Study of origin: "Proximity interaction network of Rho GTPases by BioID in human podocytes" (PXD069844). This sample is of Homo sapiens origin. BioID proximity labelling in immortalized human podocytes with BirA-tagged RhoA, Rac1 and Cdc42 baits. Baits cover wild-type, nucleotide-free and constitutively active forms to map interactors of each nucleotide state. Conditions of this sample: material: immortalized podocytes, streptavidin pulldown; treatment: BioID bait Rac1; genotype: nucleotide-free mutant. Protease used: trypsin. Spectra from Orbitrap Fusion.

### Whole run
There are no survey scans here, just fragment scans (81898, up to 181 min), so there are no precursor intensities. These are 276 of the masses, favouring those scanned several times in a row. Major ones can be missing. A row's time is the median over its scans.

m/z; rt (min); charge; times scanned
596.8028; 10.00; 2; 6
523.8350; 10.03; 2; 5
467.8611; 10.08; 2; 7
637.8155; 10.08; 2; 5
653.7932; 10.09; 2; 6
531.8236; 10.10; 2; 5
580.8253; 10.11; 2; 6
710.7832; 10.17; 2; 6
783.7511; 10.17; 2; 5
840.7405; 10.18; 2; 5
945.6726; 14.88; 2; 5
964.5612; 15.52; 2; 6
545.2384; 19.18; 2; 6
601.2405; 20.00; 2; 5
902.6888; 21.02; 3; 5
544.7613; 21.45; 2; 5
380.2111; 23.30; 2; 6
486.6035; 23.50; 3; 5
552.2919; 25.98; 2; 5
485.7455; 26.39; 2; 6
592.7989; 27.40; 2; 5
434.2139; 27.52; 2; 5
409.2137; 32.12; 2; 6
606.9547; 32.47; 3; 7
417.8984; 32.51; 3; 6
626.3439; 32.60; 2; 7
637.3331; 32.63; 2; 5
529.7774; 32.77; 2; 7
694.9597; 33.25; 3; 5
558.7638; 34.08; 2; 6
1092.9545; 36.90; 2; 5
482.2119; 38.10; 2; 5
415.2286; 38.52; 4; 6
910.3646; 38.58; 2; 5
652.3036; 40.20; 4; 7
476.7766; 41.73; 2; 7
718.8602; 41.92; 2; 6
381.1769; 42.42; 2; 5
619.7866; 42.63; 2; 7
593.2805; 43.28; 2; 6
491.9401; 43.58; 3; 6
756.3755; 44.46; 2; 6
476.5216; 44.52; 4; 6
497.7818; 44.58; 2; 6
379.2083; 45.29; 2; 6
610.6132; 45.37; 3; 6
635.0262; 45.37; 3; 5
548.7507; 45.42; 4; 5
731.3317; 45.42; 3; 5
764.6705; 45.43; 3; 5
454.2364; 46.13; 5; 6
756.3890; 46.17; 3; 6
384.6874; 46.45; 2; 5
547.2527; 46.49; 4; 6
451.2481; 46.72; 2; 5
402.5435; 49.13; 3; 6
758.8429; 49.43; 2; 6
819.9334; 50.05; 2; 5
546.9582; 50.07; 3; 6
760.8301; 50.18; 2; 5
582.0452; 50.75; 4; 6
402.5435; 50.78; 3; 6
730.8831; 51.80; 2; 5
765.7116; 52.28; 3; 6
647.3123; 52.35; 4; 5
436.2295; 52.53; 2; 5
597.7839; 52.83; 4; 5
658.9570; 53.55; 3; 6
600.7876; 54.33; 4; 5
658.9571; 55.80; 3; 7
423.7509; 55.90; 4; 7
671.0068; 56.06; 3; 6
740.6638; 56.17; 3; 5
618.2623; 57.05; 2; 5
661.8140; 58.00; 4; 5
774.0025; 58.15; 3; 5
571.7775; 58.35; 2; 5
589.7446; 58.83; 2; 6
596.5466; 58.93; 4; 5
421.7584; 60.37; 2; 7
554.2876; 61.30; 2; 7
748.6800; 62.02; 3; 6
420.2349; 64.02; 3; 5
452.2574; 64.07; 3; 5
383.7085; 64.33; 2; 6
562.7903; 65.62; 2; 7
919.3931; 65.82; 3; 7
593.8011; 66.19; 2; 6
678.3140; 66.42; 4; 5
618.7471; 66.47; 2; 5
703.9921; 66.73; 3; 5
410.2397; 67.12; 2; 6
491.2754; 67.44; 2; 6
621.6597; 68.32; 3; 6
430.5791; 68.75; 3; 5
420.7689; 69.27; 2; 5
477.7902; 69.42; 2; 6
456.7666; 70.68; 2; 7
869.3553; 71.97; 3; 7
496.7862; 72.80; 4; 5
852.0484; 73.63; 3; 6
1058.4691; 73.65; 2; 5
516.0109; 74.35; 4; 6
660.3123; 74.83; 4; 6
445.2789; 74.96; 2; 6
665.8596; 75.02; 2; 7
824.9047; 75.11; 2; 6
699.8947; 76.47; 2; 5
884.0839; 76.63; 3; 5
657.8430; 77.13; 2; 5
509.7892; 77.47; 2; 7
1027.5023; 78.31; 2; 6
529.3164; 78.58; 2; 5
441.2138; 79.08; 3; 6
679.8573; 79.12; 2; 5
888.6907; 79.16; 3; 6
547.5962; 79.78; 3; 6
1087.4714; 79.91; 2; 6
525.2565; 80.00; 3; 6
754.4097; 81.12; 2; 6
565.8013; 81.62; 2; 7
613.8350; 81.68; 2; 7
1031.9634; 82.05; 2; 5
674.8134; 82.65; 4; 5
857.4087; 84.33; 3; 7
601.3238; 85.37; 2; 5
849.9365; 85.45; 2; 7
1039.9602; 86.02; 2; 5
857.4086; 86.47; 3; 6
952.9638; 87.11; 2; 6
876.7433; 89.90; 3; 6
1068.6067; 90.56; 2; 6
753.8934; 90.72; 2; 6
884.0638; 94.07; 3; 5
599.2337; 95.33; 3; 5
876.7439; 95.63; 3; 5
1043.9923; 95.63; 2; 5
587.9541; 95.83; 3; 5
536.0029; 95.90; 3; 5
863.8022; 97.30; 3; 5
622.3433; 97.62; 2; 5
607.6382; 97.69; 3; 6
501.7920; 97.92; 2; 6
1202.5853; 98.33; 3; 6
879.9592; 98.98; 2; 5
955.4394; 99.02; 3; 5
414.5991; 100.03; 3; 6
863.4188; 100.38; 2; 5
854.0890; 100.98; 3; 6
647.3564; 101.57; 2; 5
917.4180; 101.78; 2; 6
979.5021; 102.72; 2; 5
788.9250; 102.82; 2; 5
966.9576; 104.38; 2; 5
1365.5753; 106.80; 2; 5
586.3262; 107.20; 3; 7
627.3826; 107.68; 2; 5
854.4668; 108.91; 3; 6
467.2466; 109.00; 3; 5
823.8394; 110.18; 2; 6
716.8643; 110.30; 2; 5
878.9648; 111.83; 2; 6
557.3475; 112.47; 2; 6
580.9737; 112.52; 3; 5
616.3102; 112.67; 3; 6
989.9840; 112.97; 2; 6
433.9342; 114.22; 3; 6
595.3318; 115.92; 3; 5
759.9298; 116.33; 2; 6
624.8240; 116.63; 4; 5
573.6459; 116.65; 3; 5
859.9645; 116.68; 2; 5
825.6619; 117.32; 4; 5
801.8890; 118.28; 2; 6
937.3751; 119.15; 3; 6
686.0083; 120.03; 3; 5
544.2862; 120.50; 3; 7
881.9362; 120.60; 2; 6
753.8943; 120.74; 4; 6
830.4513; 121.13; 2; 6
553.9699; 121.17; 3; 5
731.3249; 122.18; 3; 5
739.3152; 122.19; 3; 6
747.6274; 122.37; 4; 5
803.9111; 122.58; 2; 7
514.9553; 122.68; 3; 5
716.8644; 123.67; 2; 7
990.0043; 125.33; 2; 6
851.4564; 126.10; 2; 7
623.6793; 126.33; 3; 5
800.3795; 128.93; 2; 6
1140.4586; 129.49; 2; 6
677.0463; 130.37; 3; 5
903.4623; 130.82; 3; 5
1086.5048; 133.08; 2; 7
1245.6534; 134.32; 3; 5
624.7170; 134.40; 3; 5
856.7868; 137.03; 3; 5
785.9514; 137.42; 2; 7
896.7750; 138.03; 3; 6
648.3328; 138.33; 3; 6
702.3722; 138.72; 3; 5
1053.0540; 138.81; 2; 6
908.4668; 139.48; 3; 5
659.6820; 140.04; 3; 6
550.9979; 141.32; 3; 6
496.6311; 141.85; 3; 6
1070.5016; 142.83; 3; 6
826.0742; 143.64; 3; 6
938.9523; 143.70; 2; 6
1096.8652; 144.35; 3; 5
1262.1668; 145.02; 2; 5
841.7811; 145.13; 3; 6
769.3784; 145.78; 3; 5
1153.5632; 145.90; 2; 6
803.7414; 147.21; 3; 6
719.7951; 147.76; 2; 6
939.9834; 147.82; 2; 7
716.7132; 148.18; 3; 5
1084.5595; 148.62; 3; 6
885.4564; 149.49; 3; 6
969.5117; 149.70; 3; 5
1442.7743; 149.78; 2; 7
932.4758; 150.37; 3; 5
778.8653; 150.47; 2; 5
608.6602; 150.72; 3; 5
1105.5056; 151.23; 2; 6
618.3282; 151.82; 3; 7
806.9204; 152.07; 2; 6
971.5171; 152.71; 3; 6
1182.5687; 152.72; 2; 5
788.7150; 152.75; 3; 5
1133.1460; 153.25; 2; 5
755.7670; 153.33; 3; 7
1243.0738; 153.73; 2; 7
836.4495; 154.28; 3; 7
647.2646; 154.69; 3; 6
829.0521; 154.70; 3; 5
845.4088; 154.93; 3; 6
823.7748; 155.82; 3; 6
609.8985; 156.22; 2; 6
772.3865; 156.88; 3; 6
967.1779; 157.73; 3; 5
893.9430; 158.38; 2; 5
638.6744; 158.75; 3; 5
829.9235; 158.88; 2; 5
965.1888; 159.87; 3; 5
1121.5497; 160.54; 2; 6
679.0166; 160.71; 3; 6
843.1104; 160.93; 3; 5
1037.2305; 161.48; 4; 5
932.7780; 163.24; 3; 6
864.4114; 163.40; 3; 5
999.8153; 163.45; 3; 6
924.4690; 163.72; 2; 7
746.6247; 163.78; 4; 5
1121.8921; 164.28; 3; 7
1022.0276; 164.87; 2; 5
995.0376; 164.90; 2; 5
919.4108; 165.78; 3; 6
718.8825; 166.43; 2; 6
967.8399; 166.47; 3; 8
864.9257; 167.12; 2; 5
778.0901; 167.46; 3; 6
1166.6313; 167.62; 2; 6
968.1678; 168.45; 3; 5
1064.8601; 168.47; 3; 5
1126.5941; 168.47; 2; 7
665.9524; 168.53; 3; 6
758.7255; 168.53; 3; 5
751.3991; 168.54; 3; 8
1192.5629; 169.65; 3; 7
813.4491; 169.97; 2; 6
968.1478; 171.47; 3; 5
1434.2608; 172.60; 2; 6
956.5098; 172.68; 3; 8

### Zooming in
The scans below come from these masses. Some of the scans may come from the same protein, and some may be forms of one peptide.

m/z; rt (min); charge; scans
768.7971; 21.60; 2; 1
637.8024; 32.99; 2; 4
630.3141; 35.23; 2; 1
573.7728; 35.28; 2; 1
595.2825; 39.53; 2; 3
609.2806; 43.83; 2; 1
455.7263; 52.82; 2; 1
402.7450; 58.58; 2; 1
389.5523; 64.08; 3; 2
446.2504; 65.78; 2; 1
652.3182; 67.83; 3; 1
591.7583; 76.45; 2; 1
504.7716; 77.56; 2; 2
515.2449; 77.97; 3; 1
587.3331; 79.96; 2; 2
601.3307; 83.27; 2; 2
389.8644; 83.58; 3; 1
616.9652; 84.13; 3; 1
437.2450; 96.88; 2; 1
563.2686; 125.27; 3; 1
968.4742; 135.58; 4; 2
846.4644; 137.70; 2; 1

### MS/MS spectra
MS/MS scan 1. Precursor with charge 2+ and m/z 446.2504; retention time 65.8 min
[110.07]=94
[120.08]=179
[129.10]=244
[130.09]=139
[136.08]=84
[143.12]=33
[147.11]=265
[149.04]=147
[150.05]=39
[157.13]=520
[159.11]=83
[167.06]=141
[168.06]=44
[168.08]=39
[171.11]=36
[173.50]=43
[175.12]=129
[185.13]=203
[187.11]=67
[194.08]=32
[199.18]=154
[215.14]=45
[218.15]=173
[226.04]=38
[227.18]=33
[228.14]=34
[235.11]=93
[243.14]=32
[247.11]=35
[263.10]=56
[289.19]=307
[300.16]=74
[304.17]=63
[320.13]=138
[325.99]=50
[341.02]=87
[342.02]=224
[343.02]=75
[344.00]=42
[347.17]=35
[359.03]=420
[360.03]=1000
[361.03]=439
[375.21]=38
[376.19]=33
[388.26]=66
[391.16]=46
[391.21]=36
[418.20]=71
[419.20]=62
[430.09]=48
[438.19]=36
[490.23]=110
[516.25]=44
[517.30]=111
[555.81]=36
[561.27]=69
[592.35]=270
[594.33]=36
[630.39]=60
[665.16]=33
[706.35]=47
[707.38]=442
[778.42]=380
Putative peptide: LADFGVAAK
Confidence: firm
Runners-up: none in contention
From: Mitogen-activated protein kinase kinase kinase kinase 5 (MAP4K5, Q9Y4K4)
Annotation:
mz,ion
120.08,imm F
129.10,y1-H2O
130.09,y1-NH3
147.11,y1
157.13,a2
185.13,b2
218.15,y2
228.14,int GVA
289.19,y3
300.16,b3
304.17,int FGV
320.13,int DFG
388.26,y4
419.20,int DFGV
592.35,y6
707.38,y7
778.42,y8

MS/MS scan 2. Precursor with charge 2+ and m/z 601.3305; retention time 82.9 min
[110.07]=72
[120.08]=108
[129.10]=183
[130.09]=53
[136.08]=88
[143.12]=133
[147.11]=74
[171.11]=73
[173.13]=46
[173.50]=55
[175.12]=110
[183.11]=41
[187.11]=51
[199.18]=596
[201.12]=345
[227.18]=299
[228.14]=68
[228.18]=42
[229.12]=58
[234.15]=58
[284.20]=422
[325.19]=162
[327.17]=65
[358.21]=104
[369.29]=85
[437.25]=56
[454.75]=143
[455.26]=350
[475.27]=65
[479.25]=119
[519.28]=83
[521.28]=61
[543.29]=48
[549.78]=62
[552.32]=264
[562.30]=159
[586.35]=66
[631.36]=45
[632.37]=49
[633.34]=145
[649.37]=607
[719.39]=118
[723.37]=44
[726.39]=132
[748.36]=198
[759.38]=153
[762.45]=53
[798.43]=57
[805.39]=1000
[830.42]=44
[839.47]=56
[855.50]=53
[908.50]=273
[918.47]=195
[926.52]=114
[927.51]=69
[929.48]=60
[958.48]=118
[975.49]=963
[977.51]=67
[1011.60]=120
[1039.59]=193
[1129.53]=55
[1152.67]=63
Putative peptide: LLGLGS[Formyl]ASGSVGR
Confidence: good
Runners-up: none in contention
From: Multiple myeloma tumor-associated protein 2 (MMTAG2, Q9BU76)
Annotation:
mz,ion
143.12,int LG-CO
171.11,int LG
175.12,y1
187.11,int SV
199.18,a2
227.18,b2
228.14,int GLG
284.20,b3
475.27,y5
562.30,y6
633.34,y7
748.36,y8
805.39,y9
918.47,y10
975.49,y11

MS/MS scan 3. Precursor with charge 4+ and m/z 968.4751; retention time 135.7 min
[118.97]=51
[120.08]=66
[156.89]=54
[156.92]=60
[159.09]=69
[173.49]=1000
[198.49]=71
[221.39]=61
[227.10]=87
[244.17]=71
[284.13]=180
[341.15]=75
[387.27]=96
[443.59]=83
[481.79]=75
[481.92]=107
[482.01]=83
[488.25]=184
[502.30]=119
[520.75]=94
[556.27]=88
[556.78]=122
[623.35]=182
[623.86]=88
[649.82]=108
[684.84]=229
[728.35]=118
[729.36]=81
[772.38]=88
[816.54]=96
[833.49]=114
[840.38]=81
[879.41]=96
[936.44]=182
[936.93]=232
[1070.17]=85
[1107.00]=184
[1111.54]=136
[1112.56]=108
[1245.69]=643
Putative peptide: RPEAAK[Carboxymethyl]EEAAWASSSAGNPADGLATEPESVFALDVLR
Confidence: speculative
Runners-up: none in contention
From: Surfeit locus protein 6 (SURF6, O75683), if the peptide is right
Annotation:
mz,ion
120.08,imm F
159.09,imm W
227.10,int PE
284.13,int PAD
341.15,int PADG
387.27,y3
502.30,y4
520.75,b9(2+)
556.27,b10(2+)
623.35,y11(2+)
684.84,b12(2+)
728.35,b13(2+)
833.49,y7
879.41,b17(2+)
936.44,b18(2+)
936.93,b18(2+) 13C
1111.54,b10
1112.56,y22-H2O(2+)
1245.69,y11

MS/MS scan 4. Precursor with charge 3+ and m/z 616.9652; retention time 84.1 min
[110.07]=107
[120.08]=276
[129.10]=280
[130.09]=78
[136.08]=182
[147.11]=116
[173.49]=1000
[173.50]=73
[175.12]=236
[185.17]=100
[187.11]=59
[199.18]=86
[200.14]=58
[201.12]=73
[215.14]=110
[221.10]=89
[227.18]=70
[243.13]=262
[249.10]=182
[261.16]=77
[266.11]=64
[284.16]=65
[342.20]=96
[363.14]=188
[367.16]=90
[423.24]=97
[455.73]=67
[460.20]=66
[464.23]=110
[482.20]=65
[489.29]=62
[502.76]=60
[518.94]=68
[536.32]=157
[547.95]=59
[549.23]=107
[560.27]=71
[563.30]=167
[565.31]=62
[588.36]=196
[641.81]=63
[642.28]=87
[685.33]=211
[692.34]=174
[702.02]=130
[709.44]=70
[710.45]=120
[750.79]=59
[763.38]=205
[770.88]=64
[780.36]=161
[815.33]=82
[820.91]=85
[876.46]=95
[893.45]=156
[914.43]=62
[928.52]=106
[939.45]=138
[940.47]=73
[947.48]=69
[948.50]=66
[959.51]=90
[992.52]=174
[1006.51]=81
Putative peptide: [Gln->pyro-Glu]-QPTGLSKEDFAEVC[Carboxymethyl]KR
Confidence: firm
Runners-up: none in contention
From: Multiple myeloma tumor-associated protein 2 (MMTAG2, Q9BU76)
Annotation:
mz,ion
120.08,imm F
175.12,y1
367.16,b4
455.73,y7(2+)
460.20,int SKED
464.23,y3
563.30,y4
641.81,y10(2+)
685.33,y11(2+)
692.34,y5
763.38,y6
820.91,y14(2+)
939.45,b9

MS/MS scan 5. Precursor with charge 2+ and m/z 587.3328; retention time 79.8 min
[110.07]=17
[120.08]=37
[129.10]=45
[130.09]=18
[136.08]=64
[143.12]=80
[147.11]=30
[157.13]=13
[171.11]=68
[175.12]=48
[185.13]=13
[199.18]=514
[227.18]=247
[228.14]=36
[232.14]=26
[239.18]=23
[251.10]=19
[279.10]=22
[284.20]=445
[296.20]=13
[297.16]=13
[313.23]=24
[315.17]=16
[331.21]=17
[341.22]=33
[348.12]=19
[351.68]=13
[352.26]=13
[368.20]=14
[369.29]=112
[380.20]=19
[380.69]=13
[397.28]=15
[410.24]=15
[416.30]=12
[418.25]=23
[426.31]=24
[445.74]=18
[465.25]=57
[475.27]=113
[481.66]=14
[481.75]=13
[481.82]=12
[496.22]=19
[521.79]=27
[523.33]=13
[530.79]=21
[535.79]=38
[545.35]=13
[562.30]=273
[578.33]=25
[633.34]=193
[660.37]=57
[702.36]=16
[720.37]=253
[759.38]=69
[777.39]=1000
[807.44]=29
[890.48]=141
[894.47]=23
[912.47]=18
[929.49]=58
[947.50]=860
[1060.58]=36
Compared with scan 2, this peptide measures about 28.00 Da lighter. The peaks in common include scan 2's b2, b3, y1, y5, y6 and y7. Moved by the same mass: that scan's y8 to 720.37, y9 to 777.39, y10 to 890.48, y11 to 947.50.
Putative peptide: LLGLGSASGSVGR
Confidence: firm
Runners-up: none in contention
From: Multiple myeloma tumor-associated protein 2 (MMTAG2, Q9BU76)
Annotation:
mz,ion
143.12,int LG-CO
171.11,int LG
175.12,y1
199.18,a2
227.18,b2
228.14,int GLG
232.14,y2
284.20,b3
315.17,int GLGS
331.21,y3
341.22,int LGLG
351.68,y8-H2O(2+)
369.29,a4
380.20,y9-H2O(2+)
397.28,b4
418.25,y4
445.74,y10(2+)
465.25,y11-H2O(2+)
475.27,y5
521.79,y12-H2O(2+)
523.33,b6-H2O
530.79,y12(2+)
562.30,y6
578.33,precursor-H2O(2+)
633.34,y7
702.36,y8-H2O
720.37,y8
759.38,y9-H2O
777.39,y9
890.48,y10
929.49,y11-H2O
947.50,y11
1060.58,y12

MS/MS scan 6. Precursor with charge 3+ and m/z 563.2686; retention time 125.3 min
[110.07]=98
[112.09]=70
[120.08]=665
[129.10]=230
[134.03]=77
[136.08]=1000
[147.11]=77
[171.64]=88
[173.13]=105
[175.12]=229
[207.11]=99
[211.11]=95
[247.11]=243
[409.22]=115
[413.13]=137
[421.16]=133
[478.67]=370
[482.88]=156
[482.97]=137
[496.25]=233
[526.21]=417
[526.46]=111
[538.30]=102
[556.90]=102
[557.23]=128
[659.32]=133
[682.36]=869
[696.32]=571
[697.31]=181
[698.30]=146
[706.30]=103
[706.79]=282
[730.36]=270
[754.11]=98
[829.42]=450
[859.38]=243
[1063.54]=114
Putative peptide: HC[Carboxymethyl]NIVAYFGSYLSR
Confidence: firm
Runners-up: none in contention
From: Mitogen-activated protein kinase kinase kinase kinase 5 (MAP4K5, Q9Y4K4)
Annotation:
mz,ion
110.07,imm H
112.09,imm R-NH3
120.08,imm F
136.08,imm Y
175.12,y1
413.13,b3
526.21,b4
538.30,y4
682.36,y6
696.32,b6
829.42,y7
859.38,b7

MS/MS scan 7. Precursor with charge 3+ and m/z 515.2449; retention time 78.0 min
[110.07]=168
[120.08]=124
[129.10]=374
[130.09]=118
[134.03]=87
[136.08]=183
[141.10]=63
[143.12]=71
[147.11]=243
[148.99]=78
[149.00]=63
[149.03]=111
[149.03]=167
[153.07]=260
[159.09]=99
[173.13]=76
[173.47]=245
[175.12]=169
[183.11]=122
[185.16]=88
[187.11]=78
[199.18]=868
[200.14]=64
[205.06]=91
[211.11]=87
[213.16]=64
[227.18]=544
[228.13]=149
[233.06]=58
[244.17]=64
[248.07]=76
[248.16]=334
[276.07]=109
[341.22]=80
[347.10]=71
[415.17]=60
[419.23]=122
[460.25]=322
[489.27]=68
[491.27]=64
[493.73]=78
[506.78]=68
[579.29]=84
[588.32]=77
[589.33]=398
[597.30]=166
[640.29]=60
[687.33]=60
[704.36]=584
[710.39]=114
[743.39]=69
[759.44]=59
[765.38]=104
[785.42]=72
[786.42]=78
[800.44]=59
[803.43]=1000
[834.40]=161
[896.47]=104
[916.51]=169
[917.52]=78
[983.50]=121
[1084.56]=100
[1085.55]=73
Putative peptide: INC[Carboxymethyl]ATSWIHPDTK
Confidence: firm
Runners-up: none in contention
From: Mitogen-activated protein kinase kinase kinase kinase 5 (MAP4K5, Q9Y4K4)
Annotation:
mz,ion
110.07,imm H
129.10,y1-H2O
130.09,y1-NH3
147.11,y1
159.09,imm W
200.14,a2
211.11,b2-NH3
228.13,b2
248.16,y2
347.10,int NC[Carboxymethyl]A
460.25,y4
579.29,y5-H2O
597.30,y5
640.29,b11-NH3(2+)
710.39,y6
896.47,y7
983.50,y8
1084.56,y9
Likely co-fragmented peptide: LLVDGLGNTK (2+, m/z 515.30): b2 227.18, y4 419.23, y6 589.33, y7 704.36, y8 803.43, y9 916.51

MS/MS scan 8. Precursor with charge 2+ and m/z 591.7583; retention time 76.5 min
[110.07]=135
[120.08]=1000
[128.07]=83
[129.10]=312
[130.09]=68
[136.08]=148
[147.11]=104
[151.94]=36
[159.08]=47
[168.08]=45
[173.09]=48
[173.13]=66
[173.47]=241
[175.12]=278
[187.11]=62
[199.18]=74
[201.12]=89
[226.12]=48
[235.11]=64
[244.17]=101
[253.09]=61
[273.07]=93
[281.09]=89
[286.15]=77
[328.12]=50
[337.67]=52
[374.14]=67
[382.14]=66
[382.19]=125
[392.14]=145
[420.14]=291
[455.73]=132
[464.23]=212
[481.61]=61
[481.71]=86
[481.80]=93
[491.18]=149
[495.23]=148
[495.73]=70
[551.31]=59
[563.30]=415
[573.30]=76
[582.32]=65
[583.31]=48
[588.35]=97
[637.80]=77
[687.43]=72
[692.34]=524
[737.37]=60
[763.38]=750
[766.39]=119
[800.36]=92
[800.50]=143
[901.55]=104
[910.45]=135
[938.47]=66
Against scan 4, the neutral mass is about 666.37 Da lighter. The peaks in common include that scan's y1, y3, y4, y5, y6 and y7(2+). Shifted by that mass: that scan's b9 to 273.07 (b2 here).
Putative peptide: [Formyl]-EDFAEVC[Carboxymethyl]KR
Confidence: good
Runners-up: none in contention
From: Multiple myeloma tumor-associated protein 2 (MMTAG2, Q9BU76)
Annotation:
mz,ion
120.08,imm F
175.12,y1
273.07,b2
337.67,y5-H2O(2+)
382.19,y6(2+)
392.14,a3
420.14,b3
455.73,y7(2+)
464.23,y3
491.18,b4
563.30,y4
692.34,y5
763.38,y6
910.45,y7

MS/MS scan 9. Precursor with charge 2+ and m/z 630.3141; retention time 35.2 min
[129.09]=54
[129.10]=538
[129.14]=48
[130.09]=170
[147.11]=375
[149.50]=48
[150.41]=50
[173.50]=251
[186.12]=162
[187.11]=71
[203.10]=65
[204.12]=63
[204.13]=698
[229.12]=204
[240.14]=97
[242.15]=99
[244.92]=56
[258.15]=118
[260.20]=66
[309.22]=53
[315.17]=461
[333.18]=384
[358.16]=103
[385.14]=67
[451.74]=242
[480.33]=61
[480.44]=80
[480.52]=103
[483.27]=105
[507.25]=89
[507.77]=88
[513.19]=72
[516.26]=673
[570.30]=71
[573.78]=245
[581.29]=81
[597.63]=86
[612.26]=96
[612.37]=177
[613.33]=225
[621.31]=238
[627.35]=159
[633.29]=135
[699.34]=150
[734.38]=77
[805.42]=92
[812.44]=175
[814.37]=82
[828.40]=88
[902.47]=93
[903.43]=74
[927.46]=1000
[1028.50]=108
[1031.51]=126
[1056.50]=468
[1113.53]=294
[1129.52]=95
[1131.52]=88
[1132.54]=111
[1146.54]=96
Putative peptide: LDELRGQDEGK
Confidence: firm
Runners-up: none in contention
From: Surfeit locus protein 6 (SURF6, O75683)
Annotation:
mz,ion
129.10,y1-H2O
130.09,y1-NH3
147.11,y1
186.12,y2-H2O
187.11,y2-NH3
204.13,y2
229.12,b2
315.17,y3-H2O
333.18,y3
358.16,b3
451.74,y8(2+)
507.25,y9-H2O(2+)
516.26,y9(2+)
573.78,y10(2+)
621.31,precursor-H2O(2+)
627.35,b5
633.29,y6
812.44,b7
902.47,y8
927.46,b8
1031.51,y9
1056.50,b9
1113.53,b10
1129.52,y10-NH3
1146.54,y10

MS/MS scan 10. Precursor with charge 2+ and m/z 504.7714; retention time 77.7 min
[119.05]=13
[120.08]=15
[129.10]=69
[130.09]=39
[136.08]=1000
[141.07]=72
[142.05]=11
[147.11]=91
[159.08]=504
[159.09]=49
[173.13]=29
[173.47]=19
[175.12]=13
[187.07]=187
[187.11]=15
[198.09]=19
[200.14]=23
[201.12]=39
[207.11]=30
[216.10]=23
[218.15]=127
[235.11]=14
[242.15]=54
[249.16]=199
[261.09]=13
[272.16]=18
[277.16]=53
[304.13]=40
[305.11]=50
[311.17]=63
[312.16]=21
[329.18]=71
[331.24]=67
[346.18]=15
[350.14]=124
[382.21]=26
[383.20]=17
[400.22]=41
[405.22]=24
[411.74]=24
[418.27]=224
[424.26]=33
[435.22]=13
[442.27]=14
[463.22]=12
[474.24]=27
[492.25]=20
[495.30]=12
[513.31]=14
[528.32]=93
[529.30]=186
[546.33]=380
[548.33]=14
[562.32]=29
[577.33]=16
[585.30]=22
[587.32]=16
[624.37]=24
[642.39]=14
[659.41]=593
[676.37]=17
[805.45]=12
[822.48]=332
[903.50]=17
Putative peptide: DAYLQSLAK
Confidence: firm
Runners-up: none in contention
From: Surfeit locus protein 6 (SURF6, O75683)
Annotation:
mz,ion
129.10,y1-H2O
130.09,y1-NH3
136.08,imm Y
147.11,y1
159.08,a2
187.07,b2
198.09,int QS-H2O
200.14,y2-H2O
201.12,y2-NH3
207.11,int AY-CO
216.10,int QS
218.15,y2
235.11,int AY
242.15,int LQ
249.16,int YL-CO
272.16,int SLA
277.16,int YL
311.17,int LQS-H2O
329.18,int LQS
331.24,y3
350.14,b3
400.22,int QSLA
405.22,int YLQ
411.74,y7(2+)
418.27,y4
442.27,int LQSL
463.22,b4
492.25,int YLQS
528.32,y5-H2O
529.30,y5-NH3
546.33,y5
659.41,y6
805.45,y7-NH3
822.48,y7

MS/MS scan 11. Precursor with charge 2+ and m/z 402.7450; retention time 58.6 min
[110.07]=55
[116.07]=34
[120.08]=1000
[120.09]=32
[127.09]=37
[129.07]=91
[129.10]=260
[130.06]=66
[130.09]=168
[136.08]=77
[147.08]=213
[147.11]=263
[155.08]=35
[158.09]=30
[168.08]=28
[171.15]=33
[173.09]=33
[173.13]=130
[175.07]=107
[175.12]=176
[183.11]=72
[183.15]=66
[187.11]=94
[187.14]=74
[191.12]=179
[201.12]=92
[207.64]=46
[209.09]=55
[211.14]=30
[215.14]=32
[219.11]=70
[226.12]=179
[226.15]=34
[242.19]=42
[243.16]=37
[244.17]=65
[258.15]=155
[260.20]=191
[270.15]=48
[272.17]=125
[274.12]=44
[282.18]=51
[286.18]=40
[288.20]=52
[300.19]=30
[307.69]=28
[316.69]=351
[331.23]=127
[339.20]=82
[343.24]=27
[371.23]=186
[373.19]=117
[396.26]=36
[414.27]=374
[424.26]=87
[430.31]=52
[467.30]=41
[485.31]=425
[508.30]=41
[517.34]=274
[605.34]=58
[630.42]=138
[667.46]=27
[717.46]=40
Putative peptide: SSLSVALK
Confidence: firm
Runners-up: none in contention
From: Transcription termination factor 1 (TTF1, Q15361)
Annotation:
mz,ion
129.10,y1-H2O
130.09,y1-NH3
147.08,a2
147.11,y1
175.07,b2
242.19,y2-H2O
258.15,int SVA
260.20,y2
270.15,b3-H2O
282.18,int LSV-H2O
300.19,int LSV
331.23,y3
371.23,int LSVA
430.31,y4
517.34,y5
630.42,y6
717.46,y7

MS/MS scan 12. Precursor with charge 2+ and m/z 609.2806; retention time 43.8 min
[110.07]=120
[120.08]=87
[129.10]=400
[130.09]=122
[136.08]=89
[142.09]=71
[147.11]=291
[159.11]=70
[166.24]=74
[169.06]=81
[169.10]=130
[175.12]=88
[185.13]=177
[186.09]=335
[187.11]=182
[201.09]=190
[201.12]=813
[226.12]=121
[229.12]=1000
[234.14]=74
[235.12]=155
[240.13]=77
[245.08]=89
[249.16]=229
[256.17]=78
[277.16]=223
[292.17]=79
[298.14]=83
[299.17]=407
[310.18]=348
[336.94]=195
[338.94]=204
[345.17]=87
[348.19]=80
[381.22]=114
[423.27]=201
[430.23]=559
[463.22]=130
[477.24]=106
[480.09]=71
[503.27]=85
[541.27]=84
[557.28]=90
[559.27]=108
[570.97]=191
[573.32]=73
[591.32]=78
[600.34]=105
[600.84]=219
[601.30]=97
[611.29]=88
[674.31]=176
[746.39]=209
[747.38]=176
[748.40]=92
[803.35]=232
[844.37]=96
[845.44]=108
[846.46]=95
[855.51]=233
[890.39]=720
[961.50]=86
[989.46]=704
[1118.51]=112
Putative peptide: VEVSEDEPAS[Formyl]K
Confidence: fair
Runners-up: none in contention
From: Surfeit locus protein 6 (SURF6, O75683), if the peptide is right
Annotation:
mz,ion
129.10,y1-H2O
130.09,y1-NH3
147.11,y1
159.11,int VS-CO
169.10,int PA
187.11,int VS
201.12,a2
229.12,b2
245.08,int ED
298.14,int EPA
310.18,b3-H2O
430.23,y4
541.27,y5-H2O
559.27,y5
674.31,y6
803.35,y7
890.39,y8
989.46,y9
1118.51,y10

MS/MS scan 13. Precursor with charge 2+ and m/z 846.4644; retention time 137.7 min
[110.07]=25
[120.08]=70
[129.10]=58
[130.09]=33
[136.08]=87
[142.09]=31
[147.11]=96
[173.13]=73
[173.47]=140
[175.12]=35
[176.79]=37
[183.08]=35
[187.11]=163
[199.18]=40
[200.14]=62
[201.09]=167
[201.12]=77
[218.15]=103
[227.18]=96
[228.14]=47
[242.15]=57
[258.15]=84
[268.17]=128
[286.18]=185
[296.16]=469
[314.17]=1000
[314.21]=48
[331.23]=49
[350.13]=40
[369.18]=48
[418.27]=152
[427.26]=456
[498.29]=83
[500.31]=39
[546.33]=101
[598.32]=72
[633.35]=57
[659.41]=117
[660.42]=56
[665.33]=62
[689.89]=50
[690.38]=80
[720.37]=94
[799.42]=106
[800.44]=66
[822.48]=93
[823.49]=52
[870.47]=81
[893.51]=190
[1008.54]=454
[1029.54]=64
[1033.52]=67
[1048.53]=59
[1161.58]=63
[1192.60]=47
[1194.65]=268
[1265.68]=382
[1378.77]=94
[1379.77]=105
Against scan 10, this peptide measures about 683.39 Da heavier. Recurring here: that scan's y1, y2, y3, y4, y5, y6 and y7. Moved by the same mass: that scan's b2 to 870.47 (b8 here), b3 to 1033.52 (b9 here).
Putative peptide: ASLLAK[Succinyl]DAYLQSLAK
Confidence: good
Runners-up: none in contention
From: Surfeit locus protein 6 (SURF6, O75683)
Annotation:
mz,ion
129.10,y1-H2O
130.09,y1-NH3
136.08,imm Y
147.11,y1
200.14,y2-H2O
201.12,y2-NH3
218.15,y2
314.21,y3-NH3
331.23,y3
350.13,int DAY
418.27,y4
546.33,y5
659.41,y6
799.42,b7
822.48,y7
870.47,b8
893.51,y8
1008.54,y9
1033.52,b9

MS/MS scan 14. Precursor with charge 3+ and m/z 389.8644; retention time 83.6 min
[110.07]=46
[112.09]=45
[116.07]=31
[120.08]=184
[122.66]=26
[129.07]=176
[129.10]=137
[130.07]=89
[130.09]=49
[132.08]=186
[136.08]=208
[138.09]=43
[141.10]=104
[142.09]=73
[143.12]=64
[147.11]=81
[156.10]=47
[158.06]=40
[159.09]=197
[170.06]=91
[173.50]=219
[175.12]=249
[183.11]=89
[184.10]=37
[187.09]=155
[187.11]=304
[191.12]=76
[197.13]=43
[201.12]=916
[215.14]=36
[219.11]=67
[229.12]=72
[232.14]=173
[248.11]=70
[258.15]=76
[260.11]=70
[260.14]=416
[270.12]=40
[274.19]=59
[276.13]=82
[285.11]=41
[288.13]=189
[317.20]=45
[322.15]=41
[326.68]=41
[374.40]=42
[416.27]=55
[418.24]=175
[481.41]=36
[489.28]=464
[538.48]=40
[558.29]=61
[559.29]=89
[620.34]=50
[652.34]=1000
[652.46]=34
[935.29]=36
Putative peptide: DLTWYAK[Carboxymethyl]GR
Confidence: fair
Runners-up: none in contention
From: Multiple myeloma tumor-associated protein 2 (MMTAG2, Q9BU76), if the peptide is right
Annotation:
mz,ion
112.09,imm R-NH3
136.08,imm Y
159.09,imm W
175.12,y1
197.13,int LT-H2O
201.12,a2
215.14,int LT
229.12,b2
232.14,y2
258.15,int AK[Carboxymethyl]
260.14,int TW-CO
288.13,int TW
326.68,y5(2+)
418.24,y3
489.28,y4
652.34,y5

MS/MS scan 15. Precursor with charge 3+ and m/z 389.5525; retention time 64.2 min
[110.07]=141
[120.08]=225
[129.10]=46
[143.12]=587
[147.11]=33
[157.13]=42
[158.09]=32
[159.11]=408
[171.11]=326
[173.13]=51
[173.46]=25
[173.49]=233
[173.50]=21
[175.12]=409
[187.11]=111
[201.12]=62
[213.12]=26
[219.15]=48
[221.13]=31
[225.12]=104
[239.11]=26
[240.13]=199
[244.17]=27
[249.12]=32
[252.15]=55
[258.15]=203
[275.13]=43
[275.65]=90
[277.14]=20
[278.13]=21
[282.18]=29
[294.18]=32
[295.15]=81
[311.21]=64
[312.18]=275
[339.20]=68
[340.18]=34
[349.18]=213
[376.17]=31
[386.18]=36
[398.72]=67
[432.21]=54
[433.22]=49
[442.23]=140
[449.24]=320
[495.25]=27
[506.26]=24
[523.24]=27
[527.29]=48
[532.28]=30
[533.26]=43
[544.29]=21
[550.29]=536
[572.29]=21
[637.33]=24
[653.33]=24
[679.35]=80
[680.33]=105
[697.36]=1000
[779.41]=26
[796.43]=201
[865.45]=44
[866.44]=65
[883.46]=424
Putative peptide: LGLSVFTHHR
Confidence: firm
Runners-up: none in contention
From: Multiple myeloma tumor-associated protein 2 (MMTAG2, Q9BU76)
Annotation:
mz,ion
110.07,imm H
120.08,imm F
143.12,a2
158.09,y1-NH3
159.11,int SV-CO
171.11,b2
173.13,int LS-CO
175.12,y1
187.11,int SV
201.12,int LS
221.13,int FT-CO
225.12,y3(2+)
239.11,int TH
240.13,int GLS-H2O
249.12,int FT
258.15,int GLS
275.13,int HH
275.65,y4(2+)
295.15,y2-NH3
312.18,y2
340.18,y5-H2O(2+)
349.18,y5(2+)
376.17,int THH
386.18,int FTH
398.72,y6(2+)
432.21,y3-NH3
433.22,y7-H2O(2+)
442.23,y7(2+)
449.24,y3
523.24,int FTHH
527.29,y9(2+)
532.28,y4-H2O
533.26,y4-NH3
550.29,y4
679.35,y5-H2O
680.33,y5-NH3
697.36,y5
779.41,y6-NH3
796.43,y6
865.45,y7-H2O
883.46,y7

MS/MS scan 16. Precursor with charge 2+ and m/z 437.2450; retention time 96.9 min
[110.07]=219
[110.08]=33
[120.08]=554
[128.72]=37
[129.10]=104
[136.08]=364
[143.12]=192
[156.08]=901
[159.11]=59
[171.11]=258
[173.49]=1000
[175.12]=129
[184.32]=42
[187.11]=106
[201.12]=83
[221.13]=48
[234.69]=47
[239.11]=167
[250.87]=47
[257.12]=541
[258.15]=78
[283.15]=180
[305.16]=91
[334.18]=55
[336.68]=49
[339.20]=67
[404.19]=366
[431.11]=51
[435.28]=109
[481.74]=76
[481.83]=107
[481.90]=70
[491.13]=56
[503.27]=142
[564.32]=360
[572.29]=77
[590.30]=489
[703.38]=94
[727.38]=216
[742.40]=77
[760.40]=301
Relative to scan 15, this peptide measures about 293.16 Da lighter. The peaks in common include that scan's b2. Moved by the same mass: that scan's y3 to 156.08 (y1 here), y4 to 257.12 (y2 here), y5 to 404.19 (y3 here), y6 to 503.27 (y4 here), y7 to 590.30 (y5 here).
Putative peptide: LGLSVFTH
Confidence: firm
Runners-up: none in contention
From: Multiple myeloma tumor-associated protein 2 (MMTAG2, Q9BU76)
Annotation:
mz,ion
110.07,imm H
120.08,imm F
143.12,a2
156.08,y1
159.11,int SV-CO
171.11,b2
187.11,int SV
201.12,int LS
239.11,y2-H2O
257.12,y2
334.18,int SVF
404.19,y3
503.27,y4
572.29,y5-H2O
590.30,y5
703.38,y6
742.40,y7-H2O
760.40,y7

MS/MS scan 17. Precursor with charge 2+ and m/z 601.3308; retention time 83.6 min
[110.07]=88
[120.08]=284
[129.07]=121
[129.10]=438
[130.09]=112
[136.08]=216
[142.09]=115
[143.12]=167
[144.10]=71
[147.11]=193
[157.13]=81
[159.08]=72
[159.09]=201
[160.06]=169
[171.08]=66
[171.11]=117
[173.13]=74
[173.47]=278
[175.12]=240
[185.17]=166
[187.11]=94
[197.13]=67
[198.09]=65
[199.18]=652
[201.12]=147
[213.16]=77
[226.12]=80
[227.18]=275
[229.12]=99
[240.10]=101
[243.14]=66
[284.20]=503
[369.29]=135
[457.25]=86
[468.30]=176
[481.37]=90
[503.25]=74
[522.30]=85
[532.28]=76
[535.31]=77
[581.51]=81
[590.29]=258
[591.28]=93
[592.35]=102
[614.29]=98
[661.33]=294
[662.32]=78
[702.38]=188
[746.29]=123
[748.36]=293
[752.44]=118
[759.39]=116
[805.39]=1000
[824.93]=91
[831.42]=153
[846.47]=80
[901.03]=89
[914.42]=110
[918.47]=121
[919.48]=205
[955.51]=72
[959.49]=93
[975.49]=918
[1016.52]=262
The same precursor as scan 2. A modification may sit on another residue here, which would move the fragments between the two sites. Shared peaks include scan 2's b2, b3, y1, y8, y9, y10 and y11.
Putative peptide: LLGLGSASGS[Formyl]VGR
Confidence: fair
Runners-up: LLGLGSAS[Formyl]GSVGR (speculative)
From: Multiple myeloma tumor-associated protein 2 (MMTAG2, Q9BU76)
Annotation, taking the likeliest candidate:
mz,ion
143.12,int LG-CO
159.08,int SA
171.11,int LG
175.12,y1
199.18,a2
227.18,b2
284.20,b3
503.25,y5
590.29,y6
661.33,y7
748.36,y8
805.39,y9
918.47,y10
975.49,y11

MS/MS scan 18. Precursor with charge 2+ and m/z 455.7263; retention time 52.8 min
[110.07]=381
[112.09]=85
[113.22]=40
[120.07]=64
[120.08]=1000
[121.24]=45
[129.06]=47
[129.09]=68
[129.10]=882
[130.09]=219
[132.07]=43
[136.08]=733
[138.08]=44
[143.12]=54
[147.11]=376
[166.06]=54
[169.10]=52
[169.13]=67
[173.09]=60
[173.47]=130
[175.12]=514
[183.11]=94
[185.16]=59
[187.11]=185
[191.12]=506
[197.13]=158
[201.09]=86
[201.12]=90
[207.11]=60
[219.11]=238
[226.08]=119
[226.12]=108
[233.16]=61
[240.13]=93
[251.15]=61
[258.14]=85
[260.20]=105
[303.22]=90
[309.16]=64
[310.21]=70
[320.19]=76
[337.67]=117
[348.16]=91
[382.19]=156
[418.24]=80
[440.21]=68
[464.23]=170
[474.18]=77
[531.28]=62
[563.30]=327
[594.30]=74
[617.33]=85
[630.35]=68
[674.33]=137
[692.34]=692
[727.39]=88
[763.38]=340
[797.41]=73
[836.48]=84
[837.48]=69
Compared with scan 8, the neutral mass is about 272.06 Da lighter. Shared peaks include scan 8's y1, y3, y4, y5, y6 and y6(2+). Shifted by that mass: scan 8's b4 to 219.11 (b2 here).
Putative peptide: FAEVC[Carboxymethyl]KR
Confidence: firm
Runners-up: none in contention
From: Multiple myeloma tumor-associated protein 2 (MMTAG2, Q9BU76)
Annotation:
mz,ion
112.09,imm R-NH3
120.08,imm F
173.09,int AE-CO
175.12,y1
191.12,a2
201.09,int AE
219.11,b2
303.22,y2
337.67,y5-H2O(2+)
348.16,b3
382.19,y6(2+)
464.23,y3
563.30,y4
674.33,y5-H2O
692.34,y5
763.38,y6

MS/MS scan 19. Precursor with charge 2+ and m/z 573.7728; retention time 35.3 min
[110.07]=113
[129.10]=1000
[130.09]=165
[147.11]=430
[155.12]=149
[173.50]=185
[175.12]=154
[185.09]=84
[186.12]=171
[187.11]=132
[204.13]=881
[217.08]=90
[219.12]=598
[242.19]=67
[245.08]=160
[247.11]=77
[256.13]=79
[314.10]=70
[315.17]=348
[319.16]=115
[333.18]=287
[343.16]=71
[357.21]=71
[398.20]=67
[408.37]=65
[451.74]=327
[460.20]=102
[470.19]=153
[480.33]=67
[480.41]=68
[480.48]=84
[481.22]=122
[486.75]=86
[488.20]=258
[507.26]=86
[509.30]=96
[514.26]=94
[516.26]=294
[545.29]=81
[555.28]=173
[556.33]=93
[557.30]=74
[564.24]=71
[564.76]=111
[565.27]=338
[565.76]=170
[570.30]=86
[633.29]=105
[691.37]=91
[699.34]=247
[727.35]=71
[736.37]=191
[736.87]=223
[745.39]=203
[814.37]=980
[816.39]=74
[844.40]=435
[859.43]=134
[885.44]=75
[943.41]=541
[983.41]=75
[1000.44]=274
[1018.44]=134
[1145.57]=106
Relative to scan 9, this peptide measures about 113.08 Da lighter. Shared peaks include that scan's y1, y2, y3, y6, y8(2+) and y9(2+). Shifted by that mass: that scan's b3 to 245.08 (b2 here), b5 to 514.26 (b4 here), b7 to 699.34 (b6 here), b8 to 814.37 (b7 here), b9 to 943.41 (b8 here).
Putative peptide: DELRGQDEGK
Confidence: firm
Runners-up: none in contention
From: Surfeit locus protein 6 (SURF6, O75683)
Annotation:
mz,ion
129.10,y1-H2O
130.09,y1-NH3
147.11,y1
186.12,y2-H2O
187.11,y2-NH3
204.13,y2
217.08,a2
245.08,b2
315.17,y3-H2O
333.18,y3
451.74,y8(2+)
507.26,y9-H2O(2+)
514.26,b4
516.26,y9(2+)
564.76,precursor-H2O(2+)
633.29,y6
699.34,b6
814.37,b7
885.44,y8-NH3
943.41,b8
983.41,b9-NH3
1000.44,b9

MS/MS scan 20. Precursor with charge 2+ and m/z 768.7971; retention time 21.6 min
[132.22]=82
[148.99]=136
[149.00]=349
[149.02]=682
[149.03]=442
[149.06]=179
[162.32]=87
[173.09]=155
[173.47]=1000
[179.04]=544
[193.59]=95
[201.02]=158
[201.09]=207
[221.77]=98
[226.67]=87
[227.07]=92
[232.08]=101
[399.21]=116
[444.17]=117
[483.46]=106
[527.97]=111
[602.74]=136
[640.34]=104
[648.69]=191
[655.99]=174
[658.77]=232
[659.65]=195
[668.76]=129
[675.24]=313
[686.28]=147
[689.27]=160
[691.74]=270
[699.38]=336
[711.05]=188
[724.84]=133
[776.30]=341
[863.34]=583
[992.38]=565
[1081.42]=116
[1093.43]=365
Putative peptide: AEDQTESSC[Carboxymethyl]ESHR
Confidence: firm
Runners-up: none in contention
From: Multiple myeloma tumor-associated protein 2 (MMTAG2, Q9BU76)
Annotation:
mz,ion
173.09,a2
201.09,b2
399.21,y3
444.17,b4
602.74,y10-NH3(2+)
668.76,y11(2+)
689.27,y5
776.30,y6
863.34,y7
992.38,y8
1093.43,y9

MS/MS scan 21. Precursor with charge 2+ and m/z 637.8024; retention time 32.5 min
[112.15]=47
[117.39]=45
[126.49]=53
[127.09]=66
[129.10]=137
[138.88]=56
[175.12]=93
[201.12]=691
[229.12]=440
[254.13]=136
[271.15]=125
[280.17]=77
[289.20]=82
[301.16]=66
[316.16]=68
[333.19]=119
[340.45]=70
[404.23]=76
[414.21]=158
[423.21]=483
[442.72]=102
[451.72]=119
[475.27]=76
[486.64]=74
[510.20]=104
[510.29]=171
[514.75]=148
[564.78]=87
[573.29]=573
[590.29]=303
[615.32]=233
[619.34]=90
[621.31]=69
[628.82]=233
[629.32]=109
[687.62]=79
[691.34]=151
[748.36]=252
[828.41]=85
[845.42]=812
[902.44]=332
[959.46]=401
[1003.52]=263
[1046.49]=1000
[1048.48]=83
Putative peptide: VESGGPGTS[Formyl]AASAR
Confidence: good
Runners-up: none in contention
From: Multiple myeloma tumor-associated protein 2 (MMTAG2, Q9BU76)
Annotation:
mz,ion
175.12,y1
201.12,a2
229.12,b2
316.16,b3
333.19,y3
404.23,y4
414.21,y9-H2O(2+)
423.21,y9(2+)
442.72,y10-H2O(2+)
451.72,y10(2+)
475.27,y5
514.75,y12-H2O(2+)
590.29,y6
691.34,y7
748.36,y8
845.42,y9
902.44,y10
959.46,y11
1046.49,y12

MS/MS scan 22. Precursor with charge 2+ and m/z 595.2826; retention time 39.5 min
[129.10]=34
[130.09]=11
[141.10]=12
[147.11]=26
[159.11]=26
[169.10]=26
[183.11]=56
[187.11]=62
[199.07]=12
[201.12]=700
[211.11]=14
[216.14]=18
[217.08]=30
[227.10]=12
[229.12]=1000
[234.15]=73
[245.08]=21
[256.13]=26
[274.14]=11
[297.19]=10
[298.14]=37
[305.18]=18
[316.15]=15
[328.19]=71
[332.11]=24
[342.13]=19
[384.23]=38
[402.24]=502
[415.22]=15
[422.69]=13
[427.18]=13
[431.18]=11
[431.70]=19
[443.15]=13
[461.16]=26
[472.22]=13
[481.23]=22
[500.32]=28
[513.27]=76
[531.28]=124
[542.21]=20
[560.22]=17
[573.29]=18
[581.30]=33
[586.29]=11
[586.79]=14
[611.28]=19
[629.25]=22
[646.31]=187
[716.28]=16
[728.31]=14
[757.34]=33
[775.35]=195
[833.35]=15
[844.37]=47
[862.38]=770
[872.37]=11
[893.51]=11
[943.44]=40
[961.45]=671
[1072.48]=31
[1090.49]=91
Putative peptide: VEVSEDEPASK
Confidence: firm
Runners-up: none in contention
From: Surfeit locus protein 6 (SURF6, O75683)
Annotation:
mz,ion
129.10,y1-H2O
130.09,y1-NH3
141.10,int PA-CO
147.11,y1
159.11,int VS-CO
169.10,int PA
187.11,int VS
199.07,int SE-H2O
201.12,a2
211.11,b2-H2O
216.14,y2-H2O
217.08,int SE
227.10,int EP
229.12,b2
234.15,y2
245.08,int ED
256.13,int PAS
298.14,int EPA
305.18,y3
316.15,int EVS
328.19,b3
332.11,int SED
342.13,int DEP
384.23,y4-H2O
402.24,y4
415.22,b4
422.69,y8-H2O(2+)
431.18,int VSED
431.70,y8(2+)
461.16,int SEDE
472.22,y9-H2O(2+)
481.23,y9(2+)
513.27,y5-H2O
531.28,y5
646.31,y6
757.34,y7-H2O
775.35,y7
844.37,y8-H2O
862.38,y8
943.44,y9-H2O
961.45,y9
1072.48,y10-H2O
1090.49,y10

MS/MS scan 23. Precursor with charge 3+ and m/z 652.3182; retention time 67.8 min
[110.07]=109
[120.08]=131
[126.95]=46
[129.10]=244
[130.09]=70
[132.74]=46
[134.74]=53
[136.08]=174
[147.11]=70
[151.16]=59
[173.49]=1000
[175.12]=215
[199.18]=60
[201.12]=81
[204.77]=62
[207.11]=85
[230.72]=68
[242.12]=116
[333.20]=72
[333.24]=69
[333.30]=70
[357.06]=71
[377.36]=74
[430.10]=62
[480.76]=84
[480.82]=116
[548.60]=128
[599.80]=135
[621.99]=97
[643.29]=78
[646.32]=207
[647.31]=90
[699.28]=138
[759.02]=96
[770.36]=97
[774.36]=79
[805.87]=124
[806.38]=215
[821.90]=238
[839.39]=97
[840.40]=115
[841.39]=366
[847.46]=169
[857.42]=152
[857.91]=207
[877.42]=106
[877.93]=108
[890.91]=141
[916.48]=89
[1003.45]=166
Putative peptide: [Formyl]-GRAPC[Carboxymethyl]AGPSREEELAAVR
Confidence: speculative
Runners-up: none in contention
From: Multiple myeloma tumor-associated protein 2 (MMTAG2, Q9BU76), if the peptide is right
Annotation:
mz,ion
175.12,y1
242.12,b2
646.32,precursor-H2O(3+)
699.28,b7
770.36,b14(2+)
805.87,b15(2+)
806.38,b15(2+) 13C
821.90,y15(2+)
841.39,b16(2+)
857.42,y16(2+)
857.91,y16(2+) 13C
890.91,b17(2+)
916.48,y8

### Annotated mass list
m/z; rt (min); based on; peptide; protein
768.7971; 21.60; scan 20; AEDQTESSC[Carboxymethyl]ESHR; MMTAG2
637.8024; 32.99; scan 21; VESGGPGTS[Formyl]AASAR; MMTAG2
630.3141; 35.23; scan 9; LDELRGQDEGK; SURF6
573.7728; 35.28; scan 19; DELRGQDEGK; SURF6
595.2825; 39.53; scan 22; VEVSEDEPASK; SURF6
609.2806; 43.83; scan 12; VEVSEDEPAS[Formyl]K (uncertain); SURF6, if the peptide is right
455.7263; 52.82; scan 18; FAEVC[Carboxymethyl]KR; MMTAG2
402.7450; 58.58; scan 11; SSLSVALK; TTF1
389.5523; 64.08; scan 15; LGLSVFTHHR; MMTAG2
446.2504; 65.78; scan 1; LADFGVAAK; MAP4K5
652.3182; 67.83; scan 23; [Formyl]-GRAPC[Carboxymethyl]AGPSREEELAAVR (only a guess); MMTAG2, if the peptide is right
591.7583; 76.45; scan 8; [Formyl]-EDFAEVC[Carboxymethyl]KR; MMTAG2
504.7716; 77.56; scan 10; DAYLQSLAK; SURF6
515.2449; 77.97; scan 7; INC[Carboxymethyl]ATSWIHPDTK; MAP4K5
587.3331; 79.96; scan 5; LLGLGSASGSVGR; MMTAG2
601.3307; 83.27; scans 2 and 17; LLGLGS[Formyl]ASGSVGR; MMTAG2
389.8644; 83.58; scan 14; DLTWYAK[Carboxymethyl]GR (uncertain); MMTAG2, if the peptide is right
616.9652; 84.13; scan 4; [Gln->pyro-Glu]-QPTGLSKEDFAEVC[Carboxymethyl]KR; MMTAG2
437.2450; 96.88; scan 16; LGLSVFTH; MMTAG2
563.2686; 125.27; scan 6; HC[Carboxymethyl]NIVAYFGSYLSR; MAP4K5
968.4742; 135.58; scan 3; RPEAAK[Carboxymethyl]EEAAWASSSAGNPADGLATEPESVFALDVLR (only a guess); SURF6, if the peptide is right
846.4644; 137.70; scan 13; ASLLAK[Succinyl]DAYLQSLAK; SURF6

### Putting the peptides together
- Scans 1, 6 and 7: 3 peptides of Mitogen-activated protein kinase kinase kinase kinase 5 (MAP4K5, Q9Y4K4). These scans cover residues 74-87, 156-164 and 509-521 of its 846 residues.
- Scans 2, 4, 5, 8, 15, 16, 17, 18, 20 and 21: 8 peptides of Multiple myeloma tumor-associated protein 2 (MMTAG2, Q9BU76). These scans cover residues 90-105, 118-130, 143-166 and 171-183 of its 263 residues. Scans 14 and 23 may belong here too.
- Scans 9, 10, 13, 19 and 22: 5 peptides of Surfeit locus protein 6 (SURF6, O75683). These scans cover residues 2-16, 203-213 and 250-260 of its 361 residues. Scans 3 and 12 may belong here too.